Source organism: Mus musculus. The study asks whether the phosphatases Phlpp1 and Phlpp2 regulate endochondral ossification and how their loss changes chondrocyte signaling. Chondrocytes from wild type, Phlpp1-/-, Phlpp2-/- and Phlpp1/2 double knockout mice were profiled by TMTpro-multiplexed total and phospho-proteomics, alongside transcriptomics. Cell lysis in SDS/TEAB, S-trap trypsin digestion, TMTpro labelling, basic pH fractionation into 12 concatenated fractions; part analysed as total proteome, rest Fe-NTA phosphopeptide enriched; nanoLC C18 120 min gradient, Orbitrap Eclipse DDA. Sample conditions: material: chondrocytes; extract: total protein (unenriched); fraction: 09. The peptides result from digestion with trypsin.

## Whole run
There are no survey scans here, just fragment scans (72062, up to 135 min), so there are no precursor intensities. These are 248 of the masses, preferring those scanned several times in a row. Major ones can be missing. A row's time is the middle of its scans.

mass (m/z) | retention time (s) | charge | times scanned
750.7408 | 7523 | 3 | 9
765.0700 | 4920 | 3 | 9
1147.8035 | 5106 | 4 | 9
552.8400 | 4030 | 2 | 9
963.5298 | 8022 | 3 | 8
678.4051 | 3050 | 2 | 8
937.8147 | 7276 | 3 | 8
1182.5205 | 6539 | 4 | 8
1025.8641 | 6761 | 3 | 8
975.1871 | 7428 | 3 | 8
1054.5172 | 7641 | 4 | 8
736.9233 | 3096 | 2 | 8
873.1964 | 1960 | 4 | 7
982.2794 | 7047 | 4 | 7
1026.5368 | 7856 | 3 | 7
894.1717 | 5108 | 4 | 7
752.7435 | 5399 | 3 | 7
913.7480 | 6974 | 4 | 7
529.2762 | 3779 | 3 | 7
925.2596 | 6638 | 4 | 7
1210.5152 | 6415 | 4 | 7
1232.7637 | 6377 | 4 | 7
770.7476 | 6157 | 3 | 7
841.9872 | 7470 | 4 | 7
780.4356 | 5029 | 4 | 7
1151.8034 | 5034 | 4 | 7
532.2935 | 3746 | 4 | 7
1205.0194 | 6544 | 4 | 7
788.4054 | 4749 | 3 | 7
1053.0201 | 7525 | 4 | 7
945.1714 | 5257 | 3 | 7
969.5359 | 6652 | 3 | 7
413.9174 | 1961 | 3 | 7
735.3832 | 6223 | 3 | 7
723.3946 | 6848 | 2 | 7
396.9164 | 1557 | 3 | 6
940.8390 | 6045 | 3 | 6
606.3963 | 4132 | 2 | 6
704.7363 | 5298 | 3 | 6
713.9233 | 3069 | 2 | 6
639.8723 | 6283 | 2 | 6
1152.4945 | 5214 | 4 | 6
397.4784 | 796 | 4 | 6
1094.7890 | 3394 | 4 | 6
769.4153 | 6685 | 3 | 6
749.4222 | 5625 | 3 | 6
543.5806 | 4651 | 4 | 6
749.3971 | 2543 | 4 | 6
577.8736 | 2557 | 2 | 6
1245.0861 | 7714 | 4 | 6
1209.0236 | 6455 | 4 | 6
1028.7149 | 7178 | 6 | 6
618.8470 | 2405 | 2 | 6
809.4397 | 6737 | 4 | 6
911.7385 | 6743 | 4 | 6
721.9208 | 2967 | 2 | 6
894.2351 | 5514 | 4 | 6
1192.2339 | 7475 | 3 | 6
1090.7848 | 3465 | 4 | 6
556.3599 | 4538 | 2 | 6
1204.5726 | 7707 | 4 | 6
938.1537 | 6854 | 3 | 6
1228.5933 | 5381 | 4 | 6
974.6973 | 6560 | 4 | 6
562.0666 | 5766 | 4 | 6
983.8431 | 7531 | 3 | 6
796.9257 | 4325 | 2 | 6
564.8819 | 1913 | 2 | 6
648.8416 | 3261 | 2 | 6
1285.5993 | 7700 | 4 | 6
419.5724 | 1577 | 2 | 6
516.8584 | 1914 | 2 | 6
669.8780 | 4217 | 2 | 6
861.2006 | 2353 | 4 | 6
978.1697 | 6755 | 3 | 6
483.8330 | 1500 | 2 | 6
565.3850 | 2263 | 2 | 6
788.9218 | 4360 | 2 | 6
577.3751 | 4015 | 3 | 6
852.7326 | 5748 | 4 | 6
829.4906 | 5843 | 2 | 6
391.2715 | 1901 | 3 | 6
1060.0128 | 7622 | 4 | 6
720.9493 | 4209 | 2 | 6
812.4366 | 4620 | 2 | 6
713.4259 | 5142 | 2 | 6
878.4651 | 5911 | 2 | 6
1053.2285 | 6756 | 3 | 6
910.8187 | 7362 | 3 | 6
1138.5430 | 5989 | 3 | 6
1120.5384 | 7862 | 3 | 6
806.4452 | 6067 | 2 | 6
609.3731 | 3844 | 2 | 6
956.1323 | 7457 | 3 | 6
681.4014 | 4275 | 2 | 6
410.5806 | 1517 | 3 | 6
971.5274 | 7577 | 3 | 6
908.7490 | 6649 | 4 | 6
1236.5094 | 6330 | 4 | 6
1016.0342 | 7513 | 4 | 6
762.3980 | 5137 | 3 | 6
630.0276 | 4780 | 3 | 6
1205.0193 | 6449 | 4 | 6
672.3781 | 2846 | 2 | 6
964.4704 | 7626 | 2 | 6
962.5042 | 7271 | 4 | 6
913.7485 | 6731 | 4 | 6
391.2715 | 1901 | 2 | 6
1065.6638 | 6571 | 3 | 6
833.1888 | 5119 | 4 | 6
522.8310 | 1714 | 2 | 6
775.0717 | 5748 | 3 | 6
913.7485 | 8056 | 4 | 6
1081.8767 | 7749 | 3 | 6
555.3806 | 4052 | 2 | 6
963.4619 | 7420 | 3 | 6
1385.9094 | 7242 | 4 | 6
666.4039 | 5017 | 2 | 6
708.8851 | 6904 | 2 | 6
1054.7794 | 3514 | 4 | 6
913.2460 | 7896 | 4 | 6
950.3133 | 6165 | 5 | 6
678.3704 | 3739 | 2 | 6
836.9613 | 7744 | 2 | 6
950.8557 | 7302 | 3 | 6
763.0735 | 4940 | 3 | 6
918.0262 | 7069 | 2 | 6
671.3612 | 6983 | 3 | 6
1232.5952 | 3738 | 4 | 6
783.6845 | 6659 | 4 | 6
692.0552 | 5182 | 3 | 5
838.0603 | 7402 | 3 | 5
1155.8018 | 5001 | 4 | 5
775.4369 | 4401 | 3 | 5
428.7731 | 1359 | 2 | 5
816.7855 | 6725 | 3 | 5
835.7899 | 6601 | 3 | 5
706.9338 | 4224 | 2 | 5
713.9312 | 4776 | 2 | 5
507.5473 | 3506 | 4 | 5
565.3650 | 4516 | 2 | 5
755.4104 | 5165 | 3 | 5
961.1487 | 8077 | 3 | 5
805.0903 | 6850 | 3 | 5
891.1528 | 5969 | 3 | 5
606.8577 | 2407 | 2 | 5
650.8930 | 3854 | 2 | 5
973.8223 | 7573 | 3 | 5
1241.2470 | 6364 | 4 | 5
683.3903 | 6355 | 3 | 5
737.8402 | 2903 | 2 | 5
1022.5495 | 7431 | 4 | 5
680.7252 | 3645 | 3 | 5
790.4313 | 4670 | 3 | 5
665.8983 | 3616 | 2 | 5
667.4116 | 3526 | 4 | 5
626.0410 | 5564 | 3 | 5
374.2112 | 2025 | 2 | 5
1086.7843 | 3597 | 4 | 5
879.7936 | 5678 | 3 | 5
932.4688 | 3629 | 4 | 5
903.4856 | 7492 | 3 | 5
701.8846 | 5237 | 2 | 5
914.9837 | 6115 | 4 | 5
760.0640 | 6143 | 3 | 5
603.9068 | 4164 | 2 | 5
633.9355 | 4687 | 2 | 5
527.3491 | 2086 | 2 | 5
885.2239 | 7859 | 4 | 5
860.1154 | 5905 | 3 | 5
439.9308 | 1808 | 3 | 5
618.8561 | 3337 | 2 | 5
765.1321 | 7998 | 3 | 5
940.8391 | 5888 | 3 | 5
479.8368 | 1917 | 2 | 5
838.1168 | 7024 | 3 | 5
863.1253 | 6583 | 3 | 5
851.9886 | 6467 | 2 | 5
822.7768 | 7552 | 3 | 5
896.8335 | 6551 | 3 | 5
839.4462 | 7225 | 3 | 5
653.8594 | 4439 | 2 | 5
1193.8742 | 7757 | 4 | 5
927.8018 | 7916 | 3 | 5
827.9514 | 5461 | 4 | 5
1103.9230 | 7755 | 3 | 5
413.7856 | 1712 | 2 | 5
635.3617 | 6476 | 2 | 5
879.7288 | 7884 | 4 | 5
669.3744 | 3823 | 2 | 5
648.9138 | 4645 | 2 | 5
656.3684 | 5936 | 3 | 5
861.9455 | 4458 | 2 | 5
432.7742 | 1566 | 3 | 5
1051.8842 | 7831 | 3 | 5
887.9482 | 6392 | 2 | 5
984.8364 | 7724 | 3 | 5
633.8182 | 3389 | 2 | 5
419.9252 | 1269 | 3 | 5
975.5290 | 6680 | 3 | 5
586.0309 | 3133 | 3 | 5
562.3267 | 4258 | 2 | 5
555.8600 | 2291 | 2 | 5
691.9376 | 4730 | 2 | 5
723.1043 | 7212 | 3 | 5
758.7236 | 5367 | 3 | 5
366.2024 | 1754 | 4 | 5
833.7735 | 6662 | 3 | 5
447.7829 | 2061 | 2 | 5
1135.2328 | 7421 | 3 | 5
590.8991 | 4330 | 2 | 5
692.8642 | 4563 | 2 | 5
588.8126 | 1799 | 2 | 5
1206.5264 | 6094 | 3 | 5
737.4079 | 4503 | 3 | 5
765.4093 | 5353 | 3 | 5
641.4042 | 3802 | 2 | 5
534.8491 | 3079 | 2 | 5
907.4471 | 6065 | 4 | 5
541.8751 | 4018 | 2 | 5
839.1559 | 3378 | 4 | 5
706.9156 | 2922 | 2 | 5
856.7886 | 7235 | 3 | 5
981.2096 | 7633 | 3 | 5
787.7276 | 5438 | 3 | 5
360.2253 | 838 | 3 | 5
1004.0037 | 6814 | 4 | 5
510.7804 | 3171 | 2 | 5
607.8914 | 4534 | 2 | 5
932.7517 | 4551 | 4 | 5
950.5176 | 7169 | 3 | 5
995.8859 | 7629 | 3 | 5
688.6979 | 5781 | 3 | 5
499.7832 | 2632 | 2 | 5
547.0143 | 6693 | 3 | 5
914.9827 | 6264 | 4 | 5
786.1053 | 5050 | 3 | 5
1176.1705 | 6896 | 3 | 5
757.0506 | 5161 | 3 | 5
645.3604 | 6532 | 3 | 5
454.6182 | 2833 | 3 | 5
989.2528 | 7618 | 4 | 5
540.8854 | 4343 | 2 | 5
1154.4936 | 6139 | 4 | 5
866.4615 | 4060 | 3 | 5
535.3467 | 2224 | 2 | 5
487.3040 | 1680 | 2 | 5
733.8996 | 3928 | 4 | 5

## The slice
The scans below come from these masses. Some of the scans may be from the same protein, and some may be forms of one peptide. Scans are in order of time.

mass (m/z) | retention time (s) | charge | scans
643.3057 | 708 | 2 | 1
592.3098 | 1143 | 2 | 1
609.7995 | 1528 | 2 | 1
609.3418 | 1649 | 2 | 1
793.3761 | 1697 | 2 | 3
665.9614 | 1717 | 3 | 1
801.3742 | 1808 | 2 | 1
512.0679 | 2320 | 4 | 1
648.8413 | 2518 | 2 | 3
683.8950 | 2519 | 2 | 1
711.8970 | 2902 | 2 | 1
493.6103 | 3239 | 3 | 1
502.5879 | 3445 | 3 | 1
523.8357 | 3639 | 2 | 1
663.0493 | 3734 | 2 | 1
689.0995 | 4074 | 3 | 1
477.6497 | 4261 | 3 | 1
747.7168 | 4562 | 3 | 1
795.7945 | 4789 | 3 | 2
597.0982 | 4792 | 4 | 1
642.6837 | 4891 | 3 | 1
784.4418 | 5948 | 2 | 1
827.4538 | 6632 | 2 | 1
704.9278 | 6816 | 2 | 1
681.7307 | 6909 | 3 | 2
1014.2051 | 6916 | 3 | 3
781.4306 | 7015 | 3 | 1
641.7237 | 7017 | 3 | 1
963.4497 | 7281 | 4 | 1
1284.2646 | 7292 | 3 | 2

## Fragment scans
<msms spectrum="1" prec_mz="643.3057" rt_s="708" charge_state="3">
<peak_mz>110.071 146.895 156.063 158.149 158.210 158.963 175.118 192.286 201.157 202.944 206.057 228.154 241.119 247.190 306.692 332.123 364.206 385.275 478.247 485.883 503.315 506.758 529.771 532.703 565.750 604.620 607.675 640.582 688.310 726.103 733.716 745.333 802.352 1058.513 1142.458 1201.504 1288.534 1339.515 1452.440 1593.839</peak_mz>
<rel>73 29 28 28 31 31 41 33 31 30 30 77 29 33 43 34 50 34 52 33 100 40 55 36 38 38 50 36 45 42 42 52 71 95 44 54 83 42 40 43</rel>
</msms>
Leading candidate: (+304.21)-PTHSGGGGGGGGGGGGGGGGGGR
P(correct): 0.90
Assignments: 110.071 (Imm-H) | 175.118 (y1) | 364.206 (b4++) | 478.247 (b8++) | 503.315 (b2) | 506.758 (b9++) | 688.310 (y10) | 745.333 (y11) | 802.352 (y12) | 1201.504 (y19) | 1288.534 (y20)

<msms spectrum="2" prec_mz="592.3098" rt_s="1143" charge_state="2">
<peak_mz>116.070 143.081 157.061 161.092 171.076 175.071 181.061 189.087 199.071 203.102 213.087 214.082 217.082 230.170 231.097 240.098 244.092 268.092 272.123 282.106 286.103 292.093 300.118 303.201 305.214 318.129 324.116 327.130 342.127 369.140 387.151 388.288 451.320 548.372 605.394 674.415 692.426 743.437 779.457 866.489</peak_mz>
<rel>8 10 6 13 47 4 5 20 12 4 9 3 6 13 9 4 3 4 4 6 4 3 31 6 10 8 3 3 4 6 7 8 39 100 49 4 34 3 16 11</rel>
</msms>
Leading candidate: STESSSGPK(+304.21)
P(correct): 0.99
From: Ataxin-2 (Atxn2, O70305)
Assignments: 157.061 (SS-H2O internal) | 161.092 (a2) | 171.076 (b2-H2O) | 175.071 (SS internal) | 189.087 (b2) | 199.071 (ES-H2O internal) | 203.102 (TE-CO internal) | 213.087 (TE-H2O internal) | 217.082 (ES internal) | 231.097 (TE internal) | 300.118 (b3-H2O) | 305.214 (cleaved tag) | 318.129 (b3) | 387.151 (b4-H2O) | 451.320 (y1) | 548.372 (y2) | 605.394 (y3) | 674.415 (y4-H2O) | 692.426 (y4) | 779.457 (y5) | 866.489 (y6)

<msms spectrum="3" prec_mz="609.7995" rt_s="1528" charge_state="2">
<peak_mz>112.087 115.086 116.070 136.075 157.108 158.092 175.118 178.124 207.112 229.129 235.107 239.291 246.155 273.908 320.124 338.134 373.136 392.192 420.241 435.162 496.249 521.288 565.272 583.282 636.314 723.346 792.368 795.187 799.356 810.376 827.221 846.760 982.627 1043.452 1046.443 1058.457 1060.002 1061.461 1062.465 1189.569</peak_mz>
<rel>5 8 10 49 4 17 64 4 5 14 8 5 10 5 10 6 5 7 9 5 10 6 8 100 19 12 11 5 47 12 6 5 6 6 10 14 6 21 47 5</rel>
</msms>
Leading candidate: (+304.21)-DTDSSYAR
P(correct): 0.99
From: Ataxin-2 (Atxn2, O70305)
Assignments: 112.087 (Imm-R-NH3) | 136.075 (Imm-Y) | 157.108 (y1-H2O) | 158.092 (y1-NH3) | 175.118 (y1) | 207.112 (YA-CO internal) | 229.129 (y2-NH3) | 235.107 (YA internal) | 246.155 (y2) | 320.124 (SSY-H2O internal) | 338.134 (SSY internal) | 392.192 (y3-NH3) | 420.241 (b1) | 496.249 (y4) | 521.288 (b2) | 565.272 (y5-H2O) | 583.282 (y5) | 636.314 (b3) | 723.346 (b4) | 792.368 (b5-H2O) | 799.356 (y7) | 810.376 (b5)

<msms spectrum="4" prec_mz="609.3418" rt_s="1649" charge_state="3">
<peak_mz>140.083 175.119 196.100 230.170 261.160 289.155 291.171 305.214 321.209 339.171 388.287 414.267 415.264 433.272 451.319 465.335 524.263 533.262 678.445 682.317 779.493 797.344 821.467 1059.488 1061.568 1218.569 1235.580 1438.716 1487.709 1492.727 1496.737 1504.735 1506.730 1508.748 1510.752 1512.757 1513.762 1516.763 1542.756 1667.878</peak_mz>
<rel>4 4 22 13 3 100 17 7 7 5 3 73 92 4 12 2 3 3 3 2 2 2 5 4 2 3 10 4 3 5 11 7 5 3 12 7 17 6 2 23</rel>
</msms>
Leading candidate: (+304.21)-QTENARPSGEK(+304.21) selected as M+1
P(correct): 0.60
Other possibilities: another sequence or form (prob. 0.40)
From: LIM domain and actin-binding protein 1 (Lima1, Q9ERG0), if the peptide is right
Assignments: 305.214 (cleaved tag) | 433.272 (b1) | 451.319 (y1) | 821.467 (y5)

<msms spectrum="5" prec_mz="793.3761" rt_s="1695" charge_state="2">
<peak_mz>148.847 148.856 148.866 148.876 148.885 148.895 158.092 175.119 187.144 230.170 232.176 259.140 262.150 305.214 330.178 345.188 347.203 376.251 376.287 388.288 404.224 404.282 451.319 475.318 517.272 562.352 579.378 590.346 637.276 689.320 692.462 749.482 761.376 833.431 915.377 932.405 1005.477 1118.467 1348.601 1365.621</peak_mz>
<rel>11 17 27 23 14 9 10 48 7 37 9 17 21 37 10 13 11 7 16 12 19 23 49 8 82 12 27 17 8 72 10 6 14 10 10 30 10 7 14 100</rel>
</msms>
Leading candidate: (+304.21)-VADQDGDSM(+15.99)ATR
P(correct): 0.99
From: Reticulocalbin-3 (Rcn3, Q8BH97)
Assignments: 158.092 (y1-NH3) | 175.119 (y1) | 259.140 (y2-NH3) | 305.214 (cleaved tag) | 330.178 (y3-NH3) | 347.203 (y3) | 376.287 (a1) | 404.282 (b1) | 475.318 (b2) | 517.272 (y5-CH4SO) | 562.352 (a3) | 590.346 (b3) | 689.320 (y7-CH4SO) | 761.376 (p-CH4SO++) | 833.431 (b5) | 932.405 (y9-CH4SO) | 1005.477 (b7) | 1118.467 (y11-CH4SO)

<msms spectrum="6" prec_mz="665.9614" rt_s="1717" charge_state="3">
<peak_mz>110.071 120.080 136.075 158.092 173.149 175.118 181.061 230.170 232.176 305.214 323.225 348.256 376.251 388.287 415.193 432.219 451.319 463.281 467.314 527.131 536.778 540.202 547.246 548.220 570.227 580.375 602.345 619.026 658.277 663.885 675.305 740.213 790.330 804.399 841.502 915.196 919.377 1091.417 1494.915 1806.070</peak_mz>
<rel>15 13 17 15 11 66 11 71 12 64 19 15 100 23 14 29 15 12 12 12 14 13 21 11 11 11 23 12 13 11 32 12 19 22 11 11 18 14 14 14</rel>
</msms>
Leading candidate: (+304.21)-APESDTGDEDQDQER
P(correct): 0.99
From: Erythrocyte membrane protein band 4.1 like 1 (Epb41l1, E9PV14)
Assignments: 158.092 (y1-NH3) | 175.118 (y1) | 305.214 (cleaved tag) | 348.256 (a1) | 376.251 (b1) | 415.193 (y3-NH3) | 432.219 (y3) | 547.246 (y4) | 602.345 (b3) | 658.277 (y5-NH3) | 675.305 (y5) | 790.330 (y6) | 804.399 (b5) | 919.377 (y7) | 1091.417 (y9)

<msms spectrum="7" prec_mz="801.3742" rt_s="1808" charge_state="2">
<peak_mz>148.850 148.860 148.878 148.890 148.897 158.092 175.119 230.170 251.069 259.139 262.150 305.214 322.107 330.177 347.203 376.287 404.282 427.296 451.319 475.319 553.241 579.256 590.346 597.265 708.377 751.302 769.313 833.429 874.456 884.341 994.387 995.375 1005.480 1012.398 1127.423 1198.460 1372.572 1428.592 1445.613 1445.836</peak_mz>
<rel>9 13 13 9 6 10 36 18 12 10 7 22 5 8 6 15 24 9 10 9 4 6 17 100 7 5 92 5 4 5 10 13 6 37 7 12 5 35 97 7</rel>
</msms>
Compared with scan 5, this peptide measures about 16.00 Da heavier. The peaks in common include scan 5's b1, b2, b3, b5, b7, y1 and y3.
Leading candidate: (+304.21)-VADQDGDSM(+31.99)ATR
P(correct): 0.85
Other possibilities: another sequence or form (prob. 0.15)
From: Reticulocalbin-3 (Rcn3, Q8BH97)
Assignments: 158.092 (y1-NH3) | 175.119 (y1) | 251.069 (SM(+31.99) internal) | 259.139 (y2-NH3) | 305.214 (cleaved tag) | 322.107 (SM(+31.99)A internal) | 330.177 (y3-NH3) | 347.203 (y3) | 376.287 (a1) | 404.282 (b1) | 475.319 (b2) | 579.256 (y5-H2O) | 590.346 (b3) | 597.265 (y5) | 751.302 (y7-H2O) | 769.313 (y7) | 833.429 (b5) | 884.341 (y8) | 994.387 (y9-H2O) | 995.375 (y9-NH3) | 1005.480 (b7) | 1012.398 (y9) | 1127.423 (y10) | 1198.460 (y11)

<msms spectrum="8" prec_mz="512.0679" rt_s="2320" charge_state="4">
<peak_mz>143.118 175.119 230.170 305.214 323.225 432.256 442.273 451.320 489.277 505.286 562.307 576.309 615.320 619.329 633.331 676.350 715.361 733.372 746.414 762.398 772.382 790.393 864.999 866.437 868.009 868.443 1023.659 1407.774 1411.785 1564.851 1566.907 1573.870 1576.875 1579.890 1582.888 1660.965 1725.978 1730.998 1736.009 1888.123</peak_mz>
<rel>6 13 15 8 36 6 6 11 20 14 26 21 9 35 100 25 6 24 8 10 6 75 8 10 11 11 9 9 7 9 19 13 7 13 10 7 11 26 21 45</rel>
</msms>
Leading candidate: none found

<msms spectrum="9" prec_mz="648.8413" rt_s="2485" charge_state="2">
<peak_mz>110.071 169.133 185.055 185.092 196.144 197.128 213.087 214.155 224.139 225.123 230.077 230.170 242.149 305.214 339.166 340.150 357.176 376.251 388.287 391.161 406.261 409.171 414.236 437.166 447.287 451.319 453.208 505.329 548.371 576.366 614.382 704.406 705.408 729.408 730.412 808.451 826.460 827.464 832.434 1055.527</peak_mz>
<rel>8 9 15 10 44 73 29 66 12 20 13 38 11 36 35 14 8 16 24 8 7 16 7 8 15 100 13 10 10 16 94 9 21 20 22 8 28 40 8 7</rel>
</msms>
Leading candidate: no reliable match

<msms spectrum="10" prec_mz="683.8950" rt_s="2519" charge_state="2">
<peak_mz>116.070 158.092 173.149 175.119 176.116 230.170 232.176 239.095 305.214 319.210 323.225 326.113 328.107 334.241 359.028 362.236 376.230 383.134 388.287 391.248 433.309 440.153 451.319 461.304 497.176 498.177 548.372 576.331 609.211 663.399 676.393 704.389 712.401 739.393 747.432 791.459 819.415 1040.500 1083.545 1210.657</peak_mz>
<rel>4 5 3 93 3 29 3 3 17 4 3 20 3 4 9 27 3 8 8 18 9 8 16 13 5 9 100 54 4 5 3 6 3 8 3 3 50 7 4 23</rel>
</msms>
Leading candidate: (+304.21)-GVDQDPK(+304.21)
P(correct): 0.99
From: Cadherin-13 (Cdh13, Q9WTR5)
Assignments: 305.214 (cleaved tag) | 334.241 (a1) | 362.236 (b1) | 433.309 (a2) | 451.319 (y1) | 461.304 (b2) | 548.372 (y2) | 576.331 (b3) | 663.399 (y3) | 676.393 (a4) | 704.389 (b4) | 791.459 (y4) | 819.415 (b5)

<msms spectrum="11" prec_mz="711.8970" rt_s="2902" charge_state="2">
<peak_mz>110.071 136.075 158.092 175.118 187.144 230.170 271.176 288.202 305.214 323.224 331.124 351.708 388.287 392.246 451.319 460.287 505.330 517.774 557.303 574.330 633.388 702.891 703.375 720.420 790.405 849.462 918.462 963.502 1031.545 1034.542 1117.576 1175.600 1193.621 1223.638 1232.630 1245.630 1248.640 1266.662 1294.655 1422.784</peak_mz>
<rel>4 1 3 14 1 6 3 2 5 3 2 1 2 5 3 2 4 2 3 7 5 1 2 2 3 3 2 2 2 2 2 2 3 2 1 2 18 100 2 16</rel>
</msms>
Leading candidate: (+304.21)-SLQSENATLR
P(correct): 0.99
From: Homeobox protein cut-like 1 (Cux1, P53564)
Assignments: 158.092 (y1-NH3) | 175.118 (y1) | 271.176 (y2-NH3) | 288.202 (y2) | 305.214 (cleaved tag) | 331.124 (SEN internal) | 392.246 (b1) | 460.287 (y4) | 505.330 (b2) | 557.303 (y5-NH3) | 574.330 (y5) | 633.388 (b3) | 702.891 (p-H2O++) | 703.375 (y6) | 720.420 (b4) | 790.405 (y7) | 849.462 (b5) | 918.462 (y8) | 963.502 (b6) | 1031.545 (y9) | 1034.542 (b7) | 1117.576 (b8-H2O) | 1422.784 (p)

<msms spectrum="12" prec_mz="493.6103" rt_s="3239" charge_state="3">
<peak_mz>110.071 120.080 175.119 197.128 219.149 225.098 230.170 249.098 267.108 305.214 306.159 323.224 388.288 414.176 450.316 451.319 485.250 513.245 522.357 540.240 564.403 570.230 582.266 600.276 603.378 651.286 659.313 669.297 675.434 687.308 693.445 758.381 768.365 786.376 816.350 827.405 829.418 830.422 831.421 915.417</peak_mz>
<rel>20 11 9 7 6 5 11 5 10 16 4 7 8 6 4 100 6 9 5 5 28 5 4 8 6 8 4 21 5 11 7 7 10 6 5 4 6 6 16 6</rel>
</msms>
Leading candidate: VFEHSSVELK(+304.21)
P(correct): 0.99
From: S-formylglutathione hydrolase (Esd, Q9R0P3)
Assignments: 110.071 (Imm-H) | 120.080 (Imm-F) | 219.149 (a2) | 225.098 (HS internal) | 249.098 (EH-H2O internal) | 267.108 (EH internal) | 305.214 (cleaved tag) | 414.176 (FEH internal) | 451.319 (y1) | 485.250 (a4) | 513.245 (b4) | 564.403 (y2) | 582.266 (b5-H2O) | 600.276 (b5) | 659.313 (a6) | 669.297 (b6-H2O) | 675.434 (y3-H2O) | 687.308 (b6) | 693.445 (y3) | 758.381 (a7) | 768.365 (b7-H2O) | 786.376 (b7) | 915.417 (b8)

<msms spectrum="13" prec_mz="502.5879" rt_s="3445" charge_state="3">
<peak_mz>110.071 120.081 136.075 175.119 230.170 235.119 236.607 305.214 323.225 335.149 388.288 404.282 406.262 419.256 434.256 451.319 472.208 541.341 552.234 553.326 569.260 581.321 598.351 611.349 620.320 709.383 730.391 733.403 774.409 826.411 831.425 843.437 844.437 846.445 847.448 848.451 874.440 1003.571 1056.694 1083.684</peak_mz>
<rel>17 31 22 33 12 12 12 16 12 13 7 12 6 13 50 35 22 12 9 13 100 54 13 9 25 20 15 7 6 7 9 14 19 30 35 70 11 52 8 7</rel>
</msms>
Leading candidate: (+304.21)-EFQLDPHC(+57.02)R
P(correct): 0.99
From: Stonin-1 (Ston1, Q8CDJ8)
Assignments: 110.071 (Imm-H) | 120.081 (Imm-F) | 175.119 (y1) | 235.119 (PH internal) | 236.607 (y3++) | 305.214 (cleaved tag) | 335.149 (y2) | 406.262 (a1) | 434.256 (b1) | 472.208 (y3) | 552.234 (y4-NH3) | 553.326 (a2) | 569.260 (y4) | 581.321 (b2) | 709.383 (b3)

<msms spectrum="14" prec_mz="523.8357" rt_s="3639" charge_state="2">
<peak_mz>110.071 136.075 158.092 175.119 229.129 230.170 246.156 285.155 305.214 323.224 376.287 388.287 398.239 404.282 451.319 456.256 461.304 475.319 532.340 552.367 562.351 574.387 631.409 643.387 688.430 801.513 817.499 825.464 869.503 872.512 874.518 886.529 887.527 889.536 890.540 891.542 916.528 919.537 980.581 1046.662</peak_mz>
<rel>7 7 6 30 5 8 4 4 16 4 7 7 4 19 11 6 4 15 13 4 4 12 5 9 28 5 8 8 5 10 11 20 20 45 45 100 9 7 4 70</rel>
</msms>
Leading candidate: (+304.21)-VAVNLAR
P(correct): 0.99
From: Protein GPR108 (Gpr108, Q91WD0)
Assignments: 158.092 (y1-NH3) | 175.119 (y1) | 229.129 (y2-NH3) | 246.156 (y2) | 285.155 (AVN internal) | 305.214 (cleaved tag) | 376.287 (a1) | 398.239 (AVNL internal) | 404.282 (b1) | 456.256 (y4-NH3) | 475.319 (b2) | 574.387 (b3) | 643.387 (y6) | 688.430 (b4) | 801.513 (b5) | 1046.662 (p)

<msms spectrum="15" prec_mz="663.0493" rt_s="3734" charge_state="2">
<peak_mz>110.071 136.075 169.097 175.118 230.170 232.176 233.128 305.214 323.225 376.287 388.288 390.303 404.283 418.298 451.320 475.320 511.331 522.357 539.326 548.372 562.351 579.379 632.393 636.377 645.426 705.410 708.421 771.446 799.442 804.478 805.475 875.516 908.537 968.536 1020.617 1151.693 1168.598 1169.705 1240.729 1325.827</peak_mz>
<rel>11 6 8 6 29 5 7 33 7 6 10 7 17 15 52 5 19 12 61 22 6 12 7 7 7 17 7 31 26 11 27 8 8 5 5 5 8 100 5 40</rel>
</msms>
Leading candidate: no peptide assigned

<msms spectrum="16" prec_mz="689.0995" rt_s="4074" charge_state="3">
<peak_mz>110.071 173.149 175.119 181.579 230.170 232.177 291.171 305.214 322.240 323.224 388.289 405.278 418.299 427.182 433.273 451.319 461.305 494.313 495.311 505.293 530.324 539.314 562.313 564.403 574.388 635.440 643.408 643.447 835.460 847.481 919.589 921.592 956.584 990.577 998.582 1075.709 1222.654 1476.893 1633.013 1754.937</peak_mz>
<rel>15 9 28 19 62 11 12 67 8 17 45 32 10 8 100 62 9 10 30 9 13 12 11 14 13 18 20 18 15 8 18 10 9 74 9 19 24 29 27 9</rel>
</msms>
Leading candidate: (+304.21)-QPIK(+304.21)PEEALK(+304.21)
P(correct): 0.99
From: Xylosyltransferase 1 (Xylt1, Q811B1)
Assignments: 305.214 (cleaved tag) | 405.278 (a1) | 427.182 (PEEA internal) | 433.273 (b1) | 451.319 (y1) | 530.324 (b2) | 564.403 (y2) | 635.440 (y3) | 643.408 (b3) | 643.447 (PIK(+304.21) internal) | 990.577 (y6) | 998.582 (PIK(+304.21)PEE internal) | 1075.709 (b4) | 1633.013 (y9)

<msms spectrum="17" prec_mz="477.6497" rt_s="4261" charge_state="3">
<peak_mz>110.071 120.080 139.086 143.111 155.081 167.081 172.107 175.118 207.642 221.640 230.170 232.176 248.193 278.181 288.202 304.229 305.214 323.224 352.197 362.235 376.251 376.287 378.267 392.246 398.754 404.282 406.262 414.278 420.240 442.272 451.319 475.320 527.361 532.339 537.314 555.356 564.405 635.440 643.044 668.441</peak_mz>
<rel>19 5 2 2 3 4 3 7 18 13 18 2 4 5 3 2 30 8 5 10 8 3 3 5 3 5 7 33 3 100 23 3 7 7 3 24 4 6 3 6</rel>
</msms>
Leading candidate: (+304.21)-HLLQAIK(+304.21)
P(correct): 0.98
From: Ribosomal biogenesis protein LAS1L (Las1l, A2BE28)
Assignments: 110.071 (Imm-H) | 221.640 (b1++) | 278.181 (b2++) | 305.214 (cleaved tag) | 398.754 (b4++) | 414.278 (a1) | 442.272 (b1) | 451.319 (y1) | 527.361 (a2) | 555.356 (b2) | 564.405 (y2) | 635.440 (y3) | 668.441 (b3)

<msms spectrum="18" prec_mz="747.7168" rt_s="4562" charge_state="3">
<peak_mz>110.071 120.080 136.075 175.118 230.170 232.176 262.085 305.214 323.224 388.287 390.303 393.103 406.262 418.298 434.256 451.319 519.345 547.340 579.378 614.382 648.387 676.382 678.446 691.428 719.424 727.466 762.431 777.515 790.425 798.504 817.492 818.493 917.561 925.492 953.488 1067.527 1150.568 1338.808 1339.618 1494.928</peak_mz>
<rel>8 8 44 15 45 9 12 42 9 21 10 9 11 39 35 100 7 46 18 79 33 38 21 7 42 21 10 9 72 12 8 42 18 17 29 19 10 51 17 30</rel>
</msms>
Leading candidate: (+304.21)-LEENYNM(+15.99)NDALYK(+304.21)
P(correct): 0.99
From: Serpin B6 (Serpinb6, Q60854)
Assignments: 136.075 (Imm-Y) | 262.085 (NM(+15.99) internal) | 305.214 (cleaved tag) | 390.303 (a1) | 418.298 (b1) | 451.319 (y1) | 519.345 (a2) | 547.340 (b2) | 614.382 (y2) | 648.387 (a3) | 676.382 (b3) | 727.466 (y3) | 762.431 (a4) | 790.425 (b4) | 798.504 (y4) | 925.492 (a5) | 953.488 (b5) | 1067.527 (b6) | 1150.568 (b7-CH4SO)
Further peaks fit a co-eluting peptide: (+304.21)-ELTAVVQK(+304.21) (2+), giving 579.378 (y2) | 678.446 (y3) | 719.424 (b4) | 777.515 (y4) | 818.493 (b5) | 917.561 (b6)

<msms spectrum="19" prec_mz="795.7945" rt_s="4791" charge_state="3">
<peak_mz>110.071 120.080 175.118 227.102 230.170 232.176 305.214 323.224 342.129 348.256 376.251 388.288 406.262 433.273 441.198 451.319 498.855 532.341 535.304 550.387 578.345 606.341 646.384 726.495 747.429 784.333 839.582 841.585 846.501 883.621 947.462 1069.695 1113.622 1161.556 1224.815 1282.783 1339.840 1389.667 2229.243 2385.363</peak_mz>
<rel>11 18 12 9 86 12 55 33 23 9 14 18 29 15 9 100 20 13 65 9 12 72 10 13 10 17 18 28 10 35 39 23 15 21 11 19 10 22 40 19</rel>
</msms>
Leading candidate: (+304.21)-TEAPEDVDLDLK(+304.21)K(+304.21)
P(correct): 0.99
From: LIM domain and actin-binding protein 1 (Lima1, Q9ERG0)
Assignments: 227.102 (PE internal) | 305.214 (cleaved tag) | 342.129 (PED internal) | 406.262 (b1) | 441.198 (PEDV internal) | 451.319 (y1) | 498.855 (y3++) | 535.304 (b2) | 578.345 (a3) | 606.341 (b3) | 883.621 (y2) | 947.462 (b6) | 1161.556 (b8) | 1224.815 (y5) | 1339.840 (y6) | 1389.667 (b10) | 2385.363 (p)

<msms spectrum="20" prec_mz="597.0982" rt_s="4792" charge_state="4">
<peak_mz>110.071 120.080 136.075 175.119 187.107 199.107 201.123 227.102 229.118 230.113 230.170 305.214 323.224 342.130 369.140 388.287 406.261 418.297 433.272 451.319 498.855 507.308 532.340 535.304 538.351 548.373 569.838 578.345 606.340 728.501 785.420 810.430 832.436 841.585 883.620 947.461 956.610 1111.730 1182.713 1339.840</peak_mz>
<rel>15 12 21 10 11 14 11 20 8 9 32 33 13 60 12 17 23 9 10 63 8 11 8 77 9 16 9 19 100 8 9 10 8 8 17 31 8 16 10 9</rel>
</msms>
Same neutral mass as scan 19, in a different charge state and at about the same time. The peaks in common include that scan's b1, b2, b3, b6, y1, y2, y3++ and y6.
Leading candidate: (+304.21)-TEAPEDVDLDLK(+304.21)K(+304.21)
P(correct): 0.99
From: LIM domain and actin-binding protein 1 (Lima1, Q9ERG0)
Assignments: 199.107 (PE-CO internal) | 201.123 (DL-CO internal) | 227.102 (PE internal) | 229.118 (DL internal) | 305.214 (cleaved tag) | 342.130 (PED internal) | 406.261 (b1) | 451.319 (y1) | 498.855 (y3++) | 507.308 (a2) | 535.304 (b2) | 578.345 (a3) | 606.340 (b3) | 832.436 (b5) | 883.620 (y2) | 947.461 (b6) | 1111.730 (y4) | 1339.840 (y6)

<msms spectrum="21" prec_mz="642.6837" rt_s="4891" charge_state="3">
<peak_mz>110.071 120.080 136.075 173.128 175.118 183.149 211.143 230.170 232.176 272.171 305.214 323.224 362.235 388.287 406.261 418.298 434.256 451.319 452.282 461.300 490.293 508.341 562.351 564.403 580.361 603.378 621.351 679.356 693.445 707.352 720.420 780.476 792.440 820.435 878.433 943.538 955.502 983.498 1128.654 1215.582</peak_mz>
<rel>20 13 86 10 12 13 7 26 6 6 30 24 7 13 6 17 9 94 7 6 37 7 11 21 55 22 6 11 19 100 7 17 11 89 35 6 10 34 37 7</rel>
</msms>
Leading candidate: (+304.21)-ESGELYYSIEK(+304.21)
P(correct): 0.99
From: TP53-binding protein 1 (Tp53bp1, P70399)
Assignments: 136.075 (Imm-Y) | 305.214 (cleaved tag) | 406.261 (a1) | 434.256 (b1) | 451.319 (y1) | 562.351 (y2-H2O) | 580.361 (y2) | 679.356 (a4) | 693.445 (y3) | 707.352 (b4) | 780.476 (y4) | 792.440 (a5) | 820.435 (b5) | 943.538 (y5) | 955.502 (a6) | 983.498 (b6) | 1215.582 (b8-H2O)

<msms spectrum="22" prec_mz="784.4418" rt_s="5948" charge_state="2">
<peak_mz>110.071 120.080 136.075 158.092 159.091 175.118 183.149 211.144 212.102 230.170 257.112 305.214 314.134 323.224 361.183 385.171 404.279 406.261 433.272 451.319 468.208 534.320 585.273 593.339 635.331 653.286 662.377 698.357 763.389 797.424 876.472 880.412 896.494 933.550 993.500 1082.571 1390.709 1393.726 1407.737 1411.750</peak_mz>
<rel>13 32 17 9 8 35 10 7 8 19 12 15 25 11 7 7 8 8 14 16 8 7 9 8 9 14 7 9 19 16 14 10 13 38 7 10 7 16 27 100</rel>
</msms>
Leading candidate: (+304.21)-TNDQLVAFLSR
P(correct): 0.99
From: Xylosyltransferase 1 (Xylt1, Q811B1)
Assignments: 120.080 (Imm-F) | 158.092 (y1-NH3) | 175.118 (y1) | 305.214 (cleaved tag) | 406.261 (b1) | 593.339 (y5) | 635.331 (b3) | 763.389 (b4) | 876.472 (b5) | 933.550 (y8)

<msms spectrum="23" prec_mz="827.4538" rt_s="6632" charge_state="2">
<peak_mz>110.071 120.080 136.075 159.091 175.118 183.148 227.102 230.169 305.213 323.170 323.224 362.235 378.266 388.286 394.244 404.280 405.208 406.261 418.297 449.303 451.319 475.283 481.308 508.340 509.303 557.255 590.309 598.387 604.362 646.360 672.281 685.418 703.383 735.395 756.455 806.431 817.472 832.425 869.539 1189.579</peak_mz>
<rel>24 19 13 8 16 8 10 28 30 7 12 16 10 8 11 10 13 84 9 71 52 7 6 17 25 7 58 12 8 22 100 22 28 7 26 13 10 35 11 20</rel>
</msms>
Leading candidate: (+304.21)-TC(+47.98)DLLASFK(+304.21)
P(correct): 0.90
From: Serpin B6 (Serpinb6, Q60854)
Assignments: 120.080 (Imm-F) | 305.213 (cleaved tag) | 378.266 (a1) | 406.261 (b1) | 451.319 (y1) | 557.255 (b2) | 598.387 (y2) | 672.281 (b3) | 685.418 (y3) | 756.455 (y4) | 869.539 (y5)

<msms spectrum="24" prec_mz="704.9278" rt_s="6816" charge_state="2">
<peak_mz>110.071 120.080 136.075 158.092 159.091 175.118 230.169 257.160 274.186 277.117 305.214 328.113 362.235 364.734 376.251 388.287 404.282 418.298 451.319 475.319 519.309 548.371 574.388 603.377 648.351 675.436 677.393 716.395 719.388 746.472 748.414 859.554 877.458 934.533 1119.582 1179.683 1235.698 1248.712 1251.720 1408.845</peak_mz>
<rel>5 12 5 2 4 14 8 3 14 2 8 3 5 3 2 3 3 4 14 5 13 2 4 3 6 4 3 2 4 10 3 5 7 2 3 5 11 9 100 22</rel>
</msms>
Leading candidate: (+304.21)-GLVTALFEVR
P(correct): 0.99
From: UPF0606 protein KIAA1549 (Kiaa1549, Q68FD9)
Assignments: 120.080 (Imm-F) | 158.092 (y1-NH3) | 175.118 (y1) | 257.160 (y2-NH3) | 274.186 (y2) | 305.214 (cleaved tag) | 362.235 (b1) | 475.319 (b2) | 574.388 (b3) | 675.436 (b4) | 746.472 (b5) | 859.554 (b6) | 934.533 (y8) | 1408.845 (p)

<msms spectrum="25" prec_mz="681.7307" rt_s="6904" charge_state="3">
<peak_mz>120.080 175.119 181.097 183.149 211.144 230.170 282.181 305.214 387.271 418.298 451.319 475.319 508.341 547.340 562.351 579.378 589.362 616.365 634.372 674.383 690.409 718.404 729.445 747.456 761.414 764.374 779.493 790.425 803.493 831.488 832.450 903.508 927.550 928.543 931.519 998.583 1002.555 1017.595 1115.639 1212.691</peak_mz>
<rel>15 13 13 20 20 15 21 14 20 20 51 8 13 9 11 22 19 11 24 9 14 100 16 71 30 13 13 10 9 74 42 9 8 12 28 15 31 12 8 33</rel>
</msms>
Leading candidate: (+304.21)-LGNELPLAVASTADLVR
P(correct): 0.99
From: Ribosomal biogenesis protein LAS1L (Las1l, A2BE28)
Assignments: 175.119 (y1) | 183.149 (LP-CO internal) | 211.144 (LP internal) | 282.181 (PLA internal) | 305.214 (cleaved tag) | 387.271 (y3) | 418.298 (b1) | 475.319 (b2) | 589.362 (b3) | 674.383 (y6) | 690.409 (a4) | 718.404 (b4) | 761.414 (y7) | 803.493 (a5) | 831.488 (b5) | 832.450 (y8) | 928.543 (b6) | 931.519 (y9) | 1002.555 (y10) | 1115.639 (y11) | 1212.691 (y12)

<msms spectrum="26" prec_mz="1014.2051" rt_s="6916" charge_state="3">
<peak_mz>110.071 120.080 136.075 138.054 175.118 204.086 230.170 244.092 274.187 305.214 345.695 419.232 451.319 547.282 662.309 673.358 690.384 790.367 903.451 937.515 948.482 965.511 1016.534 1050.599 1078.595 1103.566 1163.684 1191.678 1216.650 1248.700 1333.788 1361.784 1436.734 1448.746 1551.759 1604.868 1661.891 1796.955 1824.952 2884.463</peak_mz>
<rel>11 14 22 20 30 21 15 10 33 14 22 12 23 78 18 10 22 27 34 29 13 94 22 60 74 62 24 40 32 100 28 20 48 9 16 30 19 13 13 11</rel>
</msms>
Leading candidate: (+304.21)-RNDFQLIGIQDGYLSLLQDSGEVR
P(correct): 0.99
From: Eukaryotic translation initiation factor 5A-1 (Eif5a, P63242)
Assignments: 120.080 (Imm-F) | 136.075 (Imm-Y) | 175.118 (y1) | 244.092 (QD internal) | 274.187 (y2) | 305.214 (cleaved tag) | 345.695 (b3++) | 419.232 (b4++) | 547.282 (y5) | 662.309 (y6) | 673.358 (b3-NH3) | 690.384 (b3) | 790.367 (y7) | 903.451 (y8) | 937.515 (a5) | 948.482 (b5-NH3) | 965.511 (b5) | 1016.534 (y9) | 1050.599 (a6) | 1078.595 (b6) | 1103.566 (y10) | 1163.684 (a7) | 1191.678 (b7) | 1216.650 (y11) | 1248.700 (b8) | 1333.788 (a9) | 1361.784 (b9) | 1436.734 (y13) | 1551.759 (y14) | 1604.868 (b11) | 1661.891 (b12) | 1796.955 (a13) | 1824.952 (b13)

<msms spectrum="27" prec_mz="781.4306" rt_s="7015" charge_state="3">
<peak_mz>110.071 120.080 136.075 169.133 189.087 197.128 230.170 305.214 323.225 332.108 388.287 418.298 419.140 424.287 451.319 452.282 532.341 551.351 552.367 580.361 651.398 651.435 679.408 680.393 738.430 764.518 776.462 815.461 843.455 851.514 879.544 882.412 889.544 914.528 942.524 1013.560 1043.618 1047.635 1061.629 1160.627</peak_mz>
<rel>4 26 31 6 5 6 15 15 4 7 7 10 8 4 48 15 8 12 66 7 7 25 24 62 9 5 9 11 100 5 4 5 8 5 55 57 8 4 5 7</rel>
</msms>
Leading candidate: (+304.21)-FVEYVAFSTDDLVTK(+304.21)
P(correct): 0.99
From: Xylosyltransferase 1 (Xylt1, Q811B1)
Assignments: 120.080 (Imm-F) | 136.075 (Imm-Y) | 189.087 (ST internal) | 305.214 (cleaved tag) | 332.108 (TDD internal) | 419.140 (STDD internal) | 424.287 (a1) | 451.319 (y1) | 452.282 (b1) | 551.351 (b2) | 552.367 (y2) | 651.435 (y3) | 680.393 (b3) | 764.518 (y4) | 815.461 (a4) | 843.455 (b4) | 879.544 (y5) | 914.528 (a5) | 942.524 (b5) | 1013.560 (b6) | 1160.627 (b7)

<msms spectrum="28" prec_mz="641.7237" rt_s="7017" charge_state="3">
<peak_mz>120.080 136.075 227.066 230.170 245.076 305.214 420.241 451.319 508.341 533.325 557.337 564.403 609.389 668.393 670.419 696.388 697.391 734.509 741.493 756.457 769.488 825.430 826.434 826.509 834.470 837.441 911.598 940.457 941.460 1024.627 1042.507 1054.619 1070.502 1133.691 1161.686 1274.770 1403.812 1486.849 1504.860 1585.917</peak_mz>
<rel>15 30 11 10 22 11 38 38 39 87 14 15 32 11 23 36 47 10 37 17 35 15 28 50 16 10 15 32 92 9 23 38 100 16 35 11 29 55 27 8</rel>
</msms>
Leading candidate: (+304.21)-VH(+15.99)LVGIDIFTGK(+304.21)
P(correct): 0.75
Other possibilities: another sequence or form (prob. 0.25)
From: Eukaryotic translation initiation factor 5A-1 (Eif5a, P63242) (or a close relative), if the peptide is right
Assignments: 120.080 (Imm-F) | 305.214 (cleaved tag) | 451.319 (y1) | 508.341 (y2) | 557.337 (b2) | 609.389 (y3) | 670.419 (b3) | 741.493 (a4) | 756.457 (y4) | 769.488 (b4) | 826.509 (b5) | 1054.619 (b7)

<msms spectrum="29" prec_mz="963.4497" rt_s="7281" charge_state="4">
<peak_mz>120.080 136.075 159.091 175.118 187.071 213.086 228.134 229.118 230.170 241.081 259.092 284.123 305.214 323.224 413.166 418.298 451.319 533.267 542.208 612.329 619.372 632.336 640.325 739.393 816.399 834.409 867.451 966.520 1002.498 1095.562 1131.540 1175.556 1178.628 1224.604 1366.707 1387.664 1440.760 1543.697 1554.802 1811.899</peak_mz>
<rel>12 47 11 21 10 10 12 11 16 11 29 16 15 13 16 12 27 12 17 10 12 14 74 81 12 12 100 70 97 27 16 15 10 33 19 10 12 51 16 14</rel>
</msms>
Leading candidate: (+304.21)-DGYVQVEEYIADLYSEEPGEEEPAW(+15.99)VQTER
P(correct): 0.40
Other possibilities: another sequence or form (prob. 0.60)
From: Reticulocalbin-3 (Rcn3, Q8BH97), if the peptide is right
Assignments: 136.075 (Imm-Y) | 159.091 (Imm-W) | 175.118 (y1) | 187.071 (AD internal) | 228.134 (VQ internal) | 229.118 (VE internal) | 241.081 (EE-H2O internal) | 259.092 (EE internal) | 284.123 (EPG internal) | 305.214 (cleaved tag) | 413.166 (EEPG internal) | 533.267 (y4) | 542.208 (PGEEE internal) | 612.329 (a3) | 632.336 (y5) | 640.325 (b3) | 739.393 (b4) | 816.399 (y6-H2O) | 834.409 (y6) | 867.451 (b5) | 966.520 (b6) | 1002.498 (y8) | 1095.562 (b7) | 1131.540 (y9) | 1224.604 (b8) | 1387.664 (b9) | 1543.697 (y13)

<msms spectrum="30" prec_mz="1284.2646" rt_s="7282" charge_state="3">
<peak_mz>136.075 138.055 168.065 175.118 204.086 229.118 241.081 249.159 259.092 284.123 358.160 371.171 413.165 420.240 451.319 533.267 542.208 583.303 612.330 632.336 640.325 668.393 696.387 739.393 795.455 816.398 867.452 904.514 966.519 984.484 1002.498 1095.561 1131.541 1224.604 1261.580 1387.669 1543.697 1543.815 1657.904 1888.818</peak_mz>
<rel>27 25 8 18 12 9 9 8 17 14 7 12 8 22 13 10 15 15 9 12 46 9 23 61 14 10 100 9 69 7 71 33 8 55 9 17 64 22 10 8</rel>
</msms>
Leading candidate: (+304.21)-DGYVQVEEYIADLYSEEPGEEEPAW(+15.99)VQTER
P(correct): 0.40
Other possibilities: (+304.21)-DGYVQVEEYIADLYSEEPGEEEP(+15.99)AWVQTER (prob. 0.35); another sequence or form (prob. 0.25)
Positional isomers that this scan does not fully resolve.
From: Reticulocalbin-3 (Rcn3, Q8BH97), if the peptide is right
Assignments (top candidate): 136.075 (Imm-Y) | 175.118 (y1) | 229.118 (VE internal) | 241.081 (EE-H2O internal) | 259.092 (EE internal) | 284.123 (EPG internal) | 358.160 (VEE internal) | 371.171 (PAW(+15.99) internal) | 413.165 (EEPG internal) | 420.240 (b1) | 533.267 (y4) | 542.208 (PGEEE internal) | 612.330 (a3) | 632.336 (y5) | 640.325 (b3) | 739.393 (b4) | 816.398 (y6-H2O) | 867.452 (b5) | 966.519 (b6) | 984.484 (y8-H2O) | 1002.498 (y8) | 1095.561 (b7) | 1131.541 (y9) | 1224.604 (b8) | 1387.669 (b9) | 1543.697 (y13) | 1888.818 (y16)

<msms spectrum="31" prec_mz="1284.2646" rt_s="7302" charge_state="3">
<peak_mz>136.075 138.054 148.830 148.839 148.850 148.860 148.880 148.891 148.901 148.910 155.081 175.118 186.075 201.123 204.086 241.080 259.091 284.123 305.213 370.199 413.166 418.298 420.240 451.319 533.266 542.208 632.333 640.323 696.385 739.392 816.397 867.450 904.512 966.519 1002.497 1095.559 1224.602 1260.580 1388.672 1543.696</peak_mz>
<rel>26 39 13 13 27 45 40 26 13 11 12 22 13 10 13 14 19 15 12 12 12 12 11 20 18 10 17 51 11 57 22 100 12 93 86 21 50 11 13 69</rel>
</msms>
Leading candidate: (+304.21)-DGYVQVEEYIADLYSEEPGEEEP(+15.99)AWVQTER
P(correct): 0.20
Other possibilities: (+304.21)-DGYVQVEEYIADLYSEEPGEEEPAW(+15.99)VQTER (prob. 0.20); another sequence or form (prob. 0.60)
Positional isomers that this scan does not fully resolve.
From: Reticulocalbin-3 (Rcn3, Q8BH97), if the peptide is right
Assignments (top candidate): 136.075 (Imm-Y) | 155.081 (PG internal) | 175.118 (y1) | 241.080 (EE-H2O internal) | 259.091 (EE internal) | 284.123 (EPG internal) | 305.213 (cleaved tag) | 413.166 (EEPG internal) | 420.240 (b1) | 533.266 (y4) | 542.208 (PGEEE internal) | 632.333 (y5) | 640.323 (b3) | 739.392 (b4) | 867.450 (b5) | 966.519 (b6) | 1002.497 (y8) | 1095.559 (b7) | 1224.602 (b8) | 1260.580 (y10) | 1543.696 (y13)

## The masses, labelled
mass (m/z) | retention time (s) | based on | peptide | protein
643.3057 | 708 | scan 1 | (+304.21)-PTHSGGGGGGGGGGGGGGGGGGR | -
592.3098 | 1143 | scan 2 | STESSSGPK(+304.21) | Atxn2
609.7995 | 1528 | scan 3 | (+304.21)-DTDSSYAR | Atxn2
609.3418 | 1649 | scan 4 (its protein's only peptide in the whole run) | (+304.21)-QTENARPSGEK(+304.21) selected as M+1 (uncertain) | Lima1, if the peptide is right (rests on one peptide)
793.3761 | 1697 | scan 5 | (+304.21)-VADQDGDSM(+15.99)ATR | Rcn3
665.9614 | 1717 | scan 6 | (+304.21)-APESDTGDEDQDQER | Epb41l1
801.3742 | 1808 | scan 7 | (+304.21)-VADQDGDSM(+31.99)ATR | Rcn3
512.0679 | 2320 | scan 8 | unknown | -
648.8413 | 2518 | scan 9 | unknown | -
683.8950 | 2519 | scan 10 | (+304.21)-GVDQDPK(+304.21) | Cdh13
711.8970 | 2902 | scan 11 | (+304.21)-SLQSENATLR | Cux1
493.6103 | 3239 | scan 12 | VFEHSSVELK(+304.21) | Esd
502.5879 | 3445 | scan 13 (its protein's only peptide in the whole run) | (+304.21)-EFQLDPHC(+57.02)R | Ston1 (rests on one peptide)
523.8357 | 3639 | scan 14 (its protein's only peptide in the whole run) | (+304.21)-VAVNLAR | Gpr108 (rests on one peptide)
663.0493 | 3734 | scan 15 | unknown | -
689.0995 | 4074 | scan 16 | (+304.21)-QPIK(+304.21)PEEALK(+304.21) | Xylt1
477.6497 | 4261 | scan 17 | (+304.21)-HLLQAIK(+304.21) | Las1l
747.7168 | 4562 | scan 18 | (+304.21)-LEENYNM(+15.99)NDALYK(+304.21) | Serpinb6
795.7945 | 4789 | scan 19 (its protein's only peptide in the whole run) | (+304.21)-TEAPEDVDLDLK(+304.21)K(+304.21) | Lima1 (rests on one peptide)
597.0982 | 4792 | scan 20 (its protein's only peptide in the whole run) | (+304.21)-TEAPEDVDLDLK(+304.21)K(+304.21) | Lima1 (rests on one peptide)
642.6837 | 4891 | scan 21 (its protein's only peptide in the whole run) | (+304.21)-ESGELYYSIEK(+304.21) | Tp53bp1 (rests on one peptide)
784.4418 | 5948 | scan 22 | (+304.21)-TNDQLVAFLSR | Xylt1
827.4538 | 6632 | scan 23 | (+304.21)-TC(+47.98)DLLASFK(+304.21) | Serpinb6
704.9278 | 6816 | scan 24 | (+304.21)-GLVTALFEVR | Kiaa1549
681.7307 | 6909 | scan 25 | (+304.21)-LGNELPLAVASTADLVR | Las1l
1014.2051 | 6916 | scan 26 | (+304.21)-RNDFQLIGIQDGYLSLLQDSGEVR | Eif5a
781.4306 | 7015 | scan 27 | (+304.21)-FVEYVAFSTDDLVTK(+304.21) | Xylt1
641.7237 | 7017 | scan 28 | (+304.21)-VH(+15.99)LVGIDIFTGK(+304.21) (uncertain) | Eif5a (or a close relative), if the peptide is right
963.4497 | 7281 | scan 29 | (+304.21)-DGYVQVEEYIADLYSEEPGEEEPAW(+15.99)VQTER (only a guess) | Rcn3, if the peptide is right
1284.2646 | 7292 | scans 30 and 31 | (+304.21)-DGYVQVEEYIADLYSEEPGEEEPAW(+15.99)VQTER (only a guess) | Rcn3, if the peptide is right

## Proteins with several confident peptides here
- Scans 2 and 3: 2 peptides of Ataxin-2 (Atxn2, O70305). These scans cover residues 282-290 and 312-319 of its 1285 residues.
- Scans 16, 22 and 27: 3 peptides of Xylosyltransferase 1 (Xylt1, Q811B1). These scans cover residues 425-435, 496-510 and 842-851 of its 953 residues.
- Scans 17 and 25: 2 peptides of Ribosomal biogenesis protein LAS1L (Las1l, A2BE28). These scans cover residues 65-81 and 273-279 of its 776 residues.
- Scans 18 and 23: 2 peptides of Serpin B6 (Serpinb6, Q60854). These scans cover residues 101-109 and 278-290 of its 378 residues.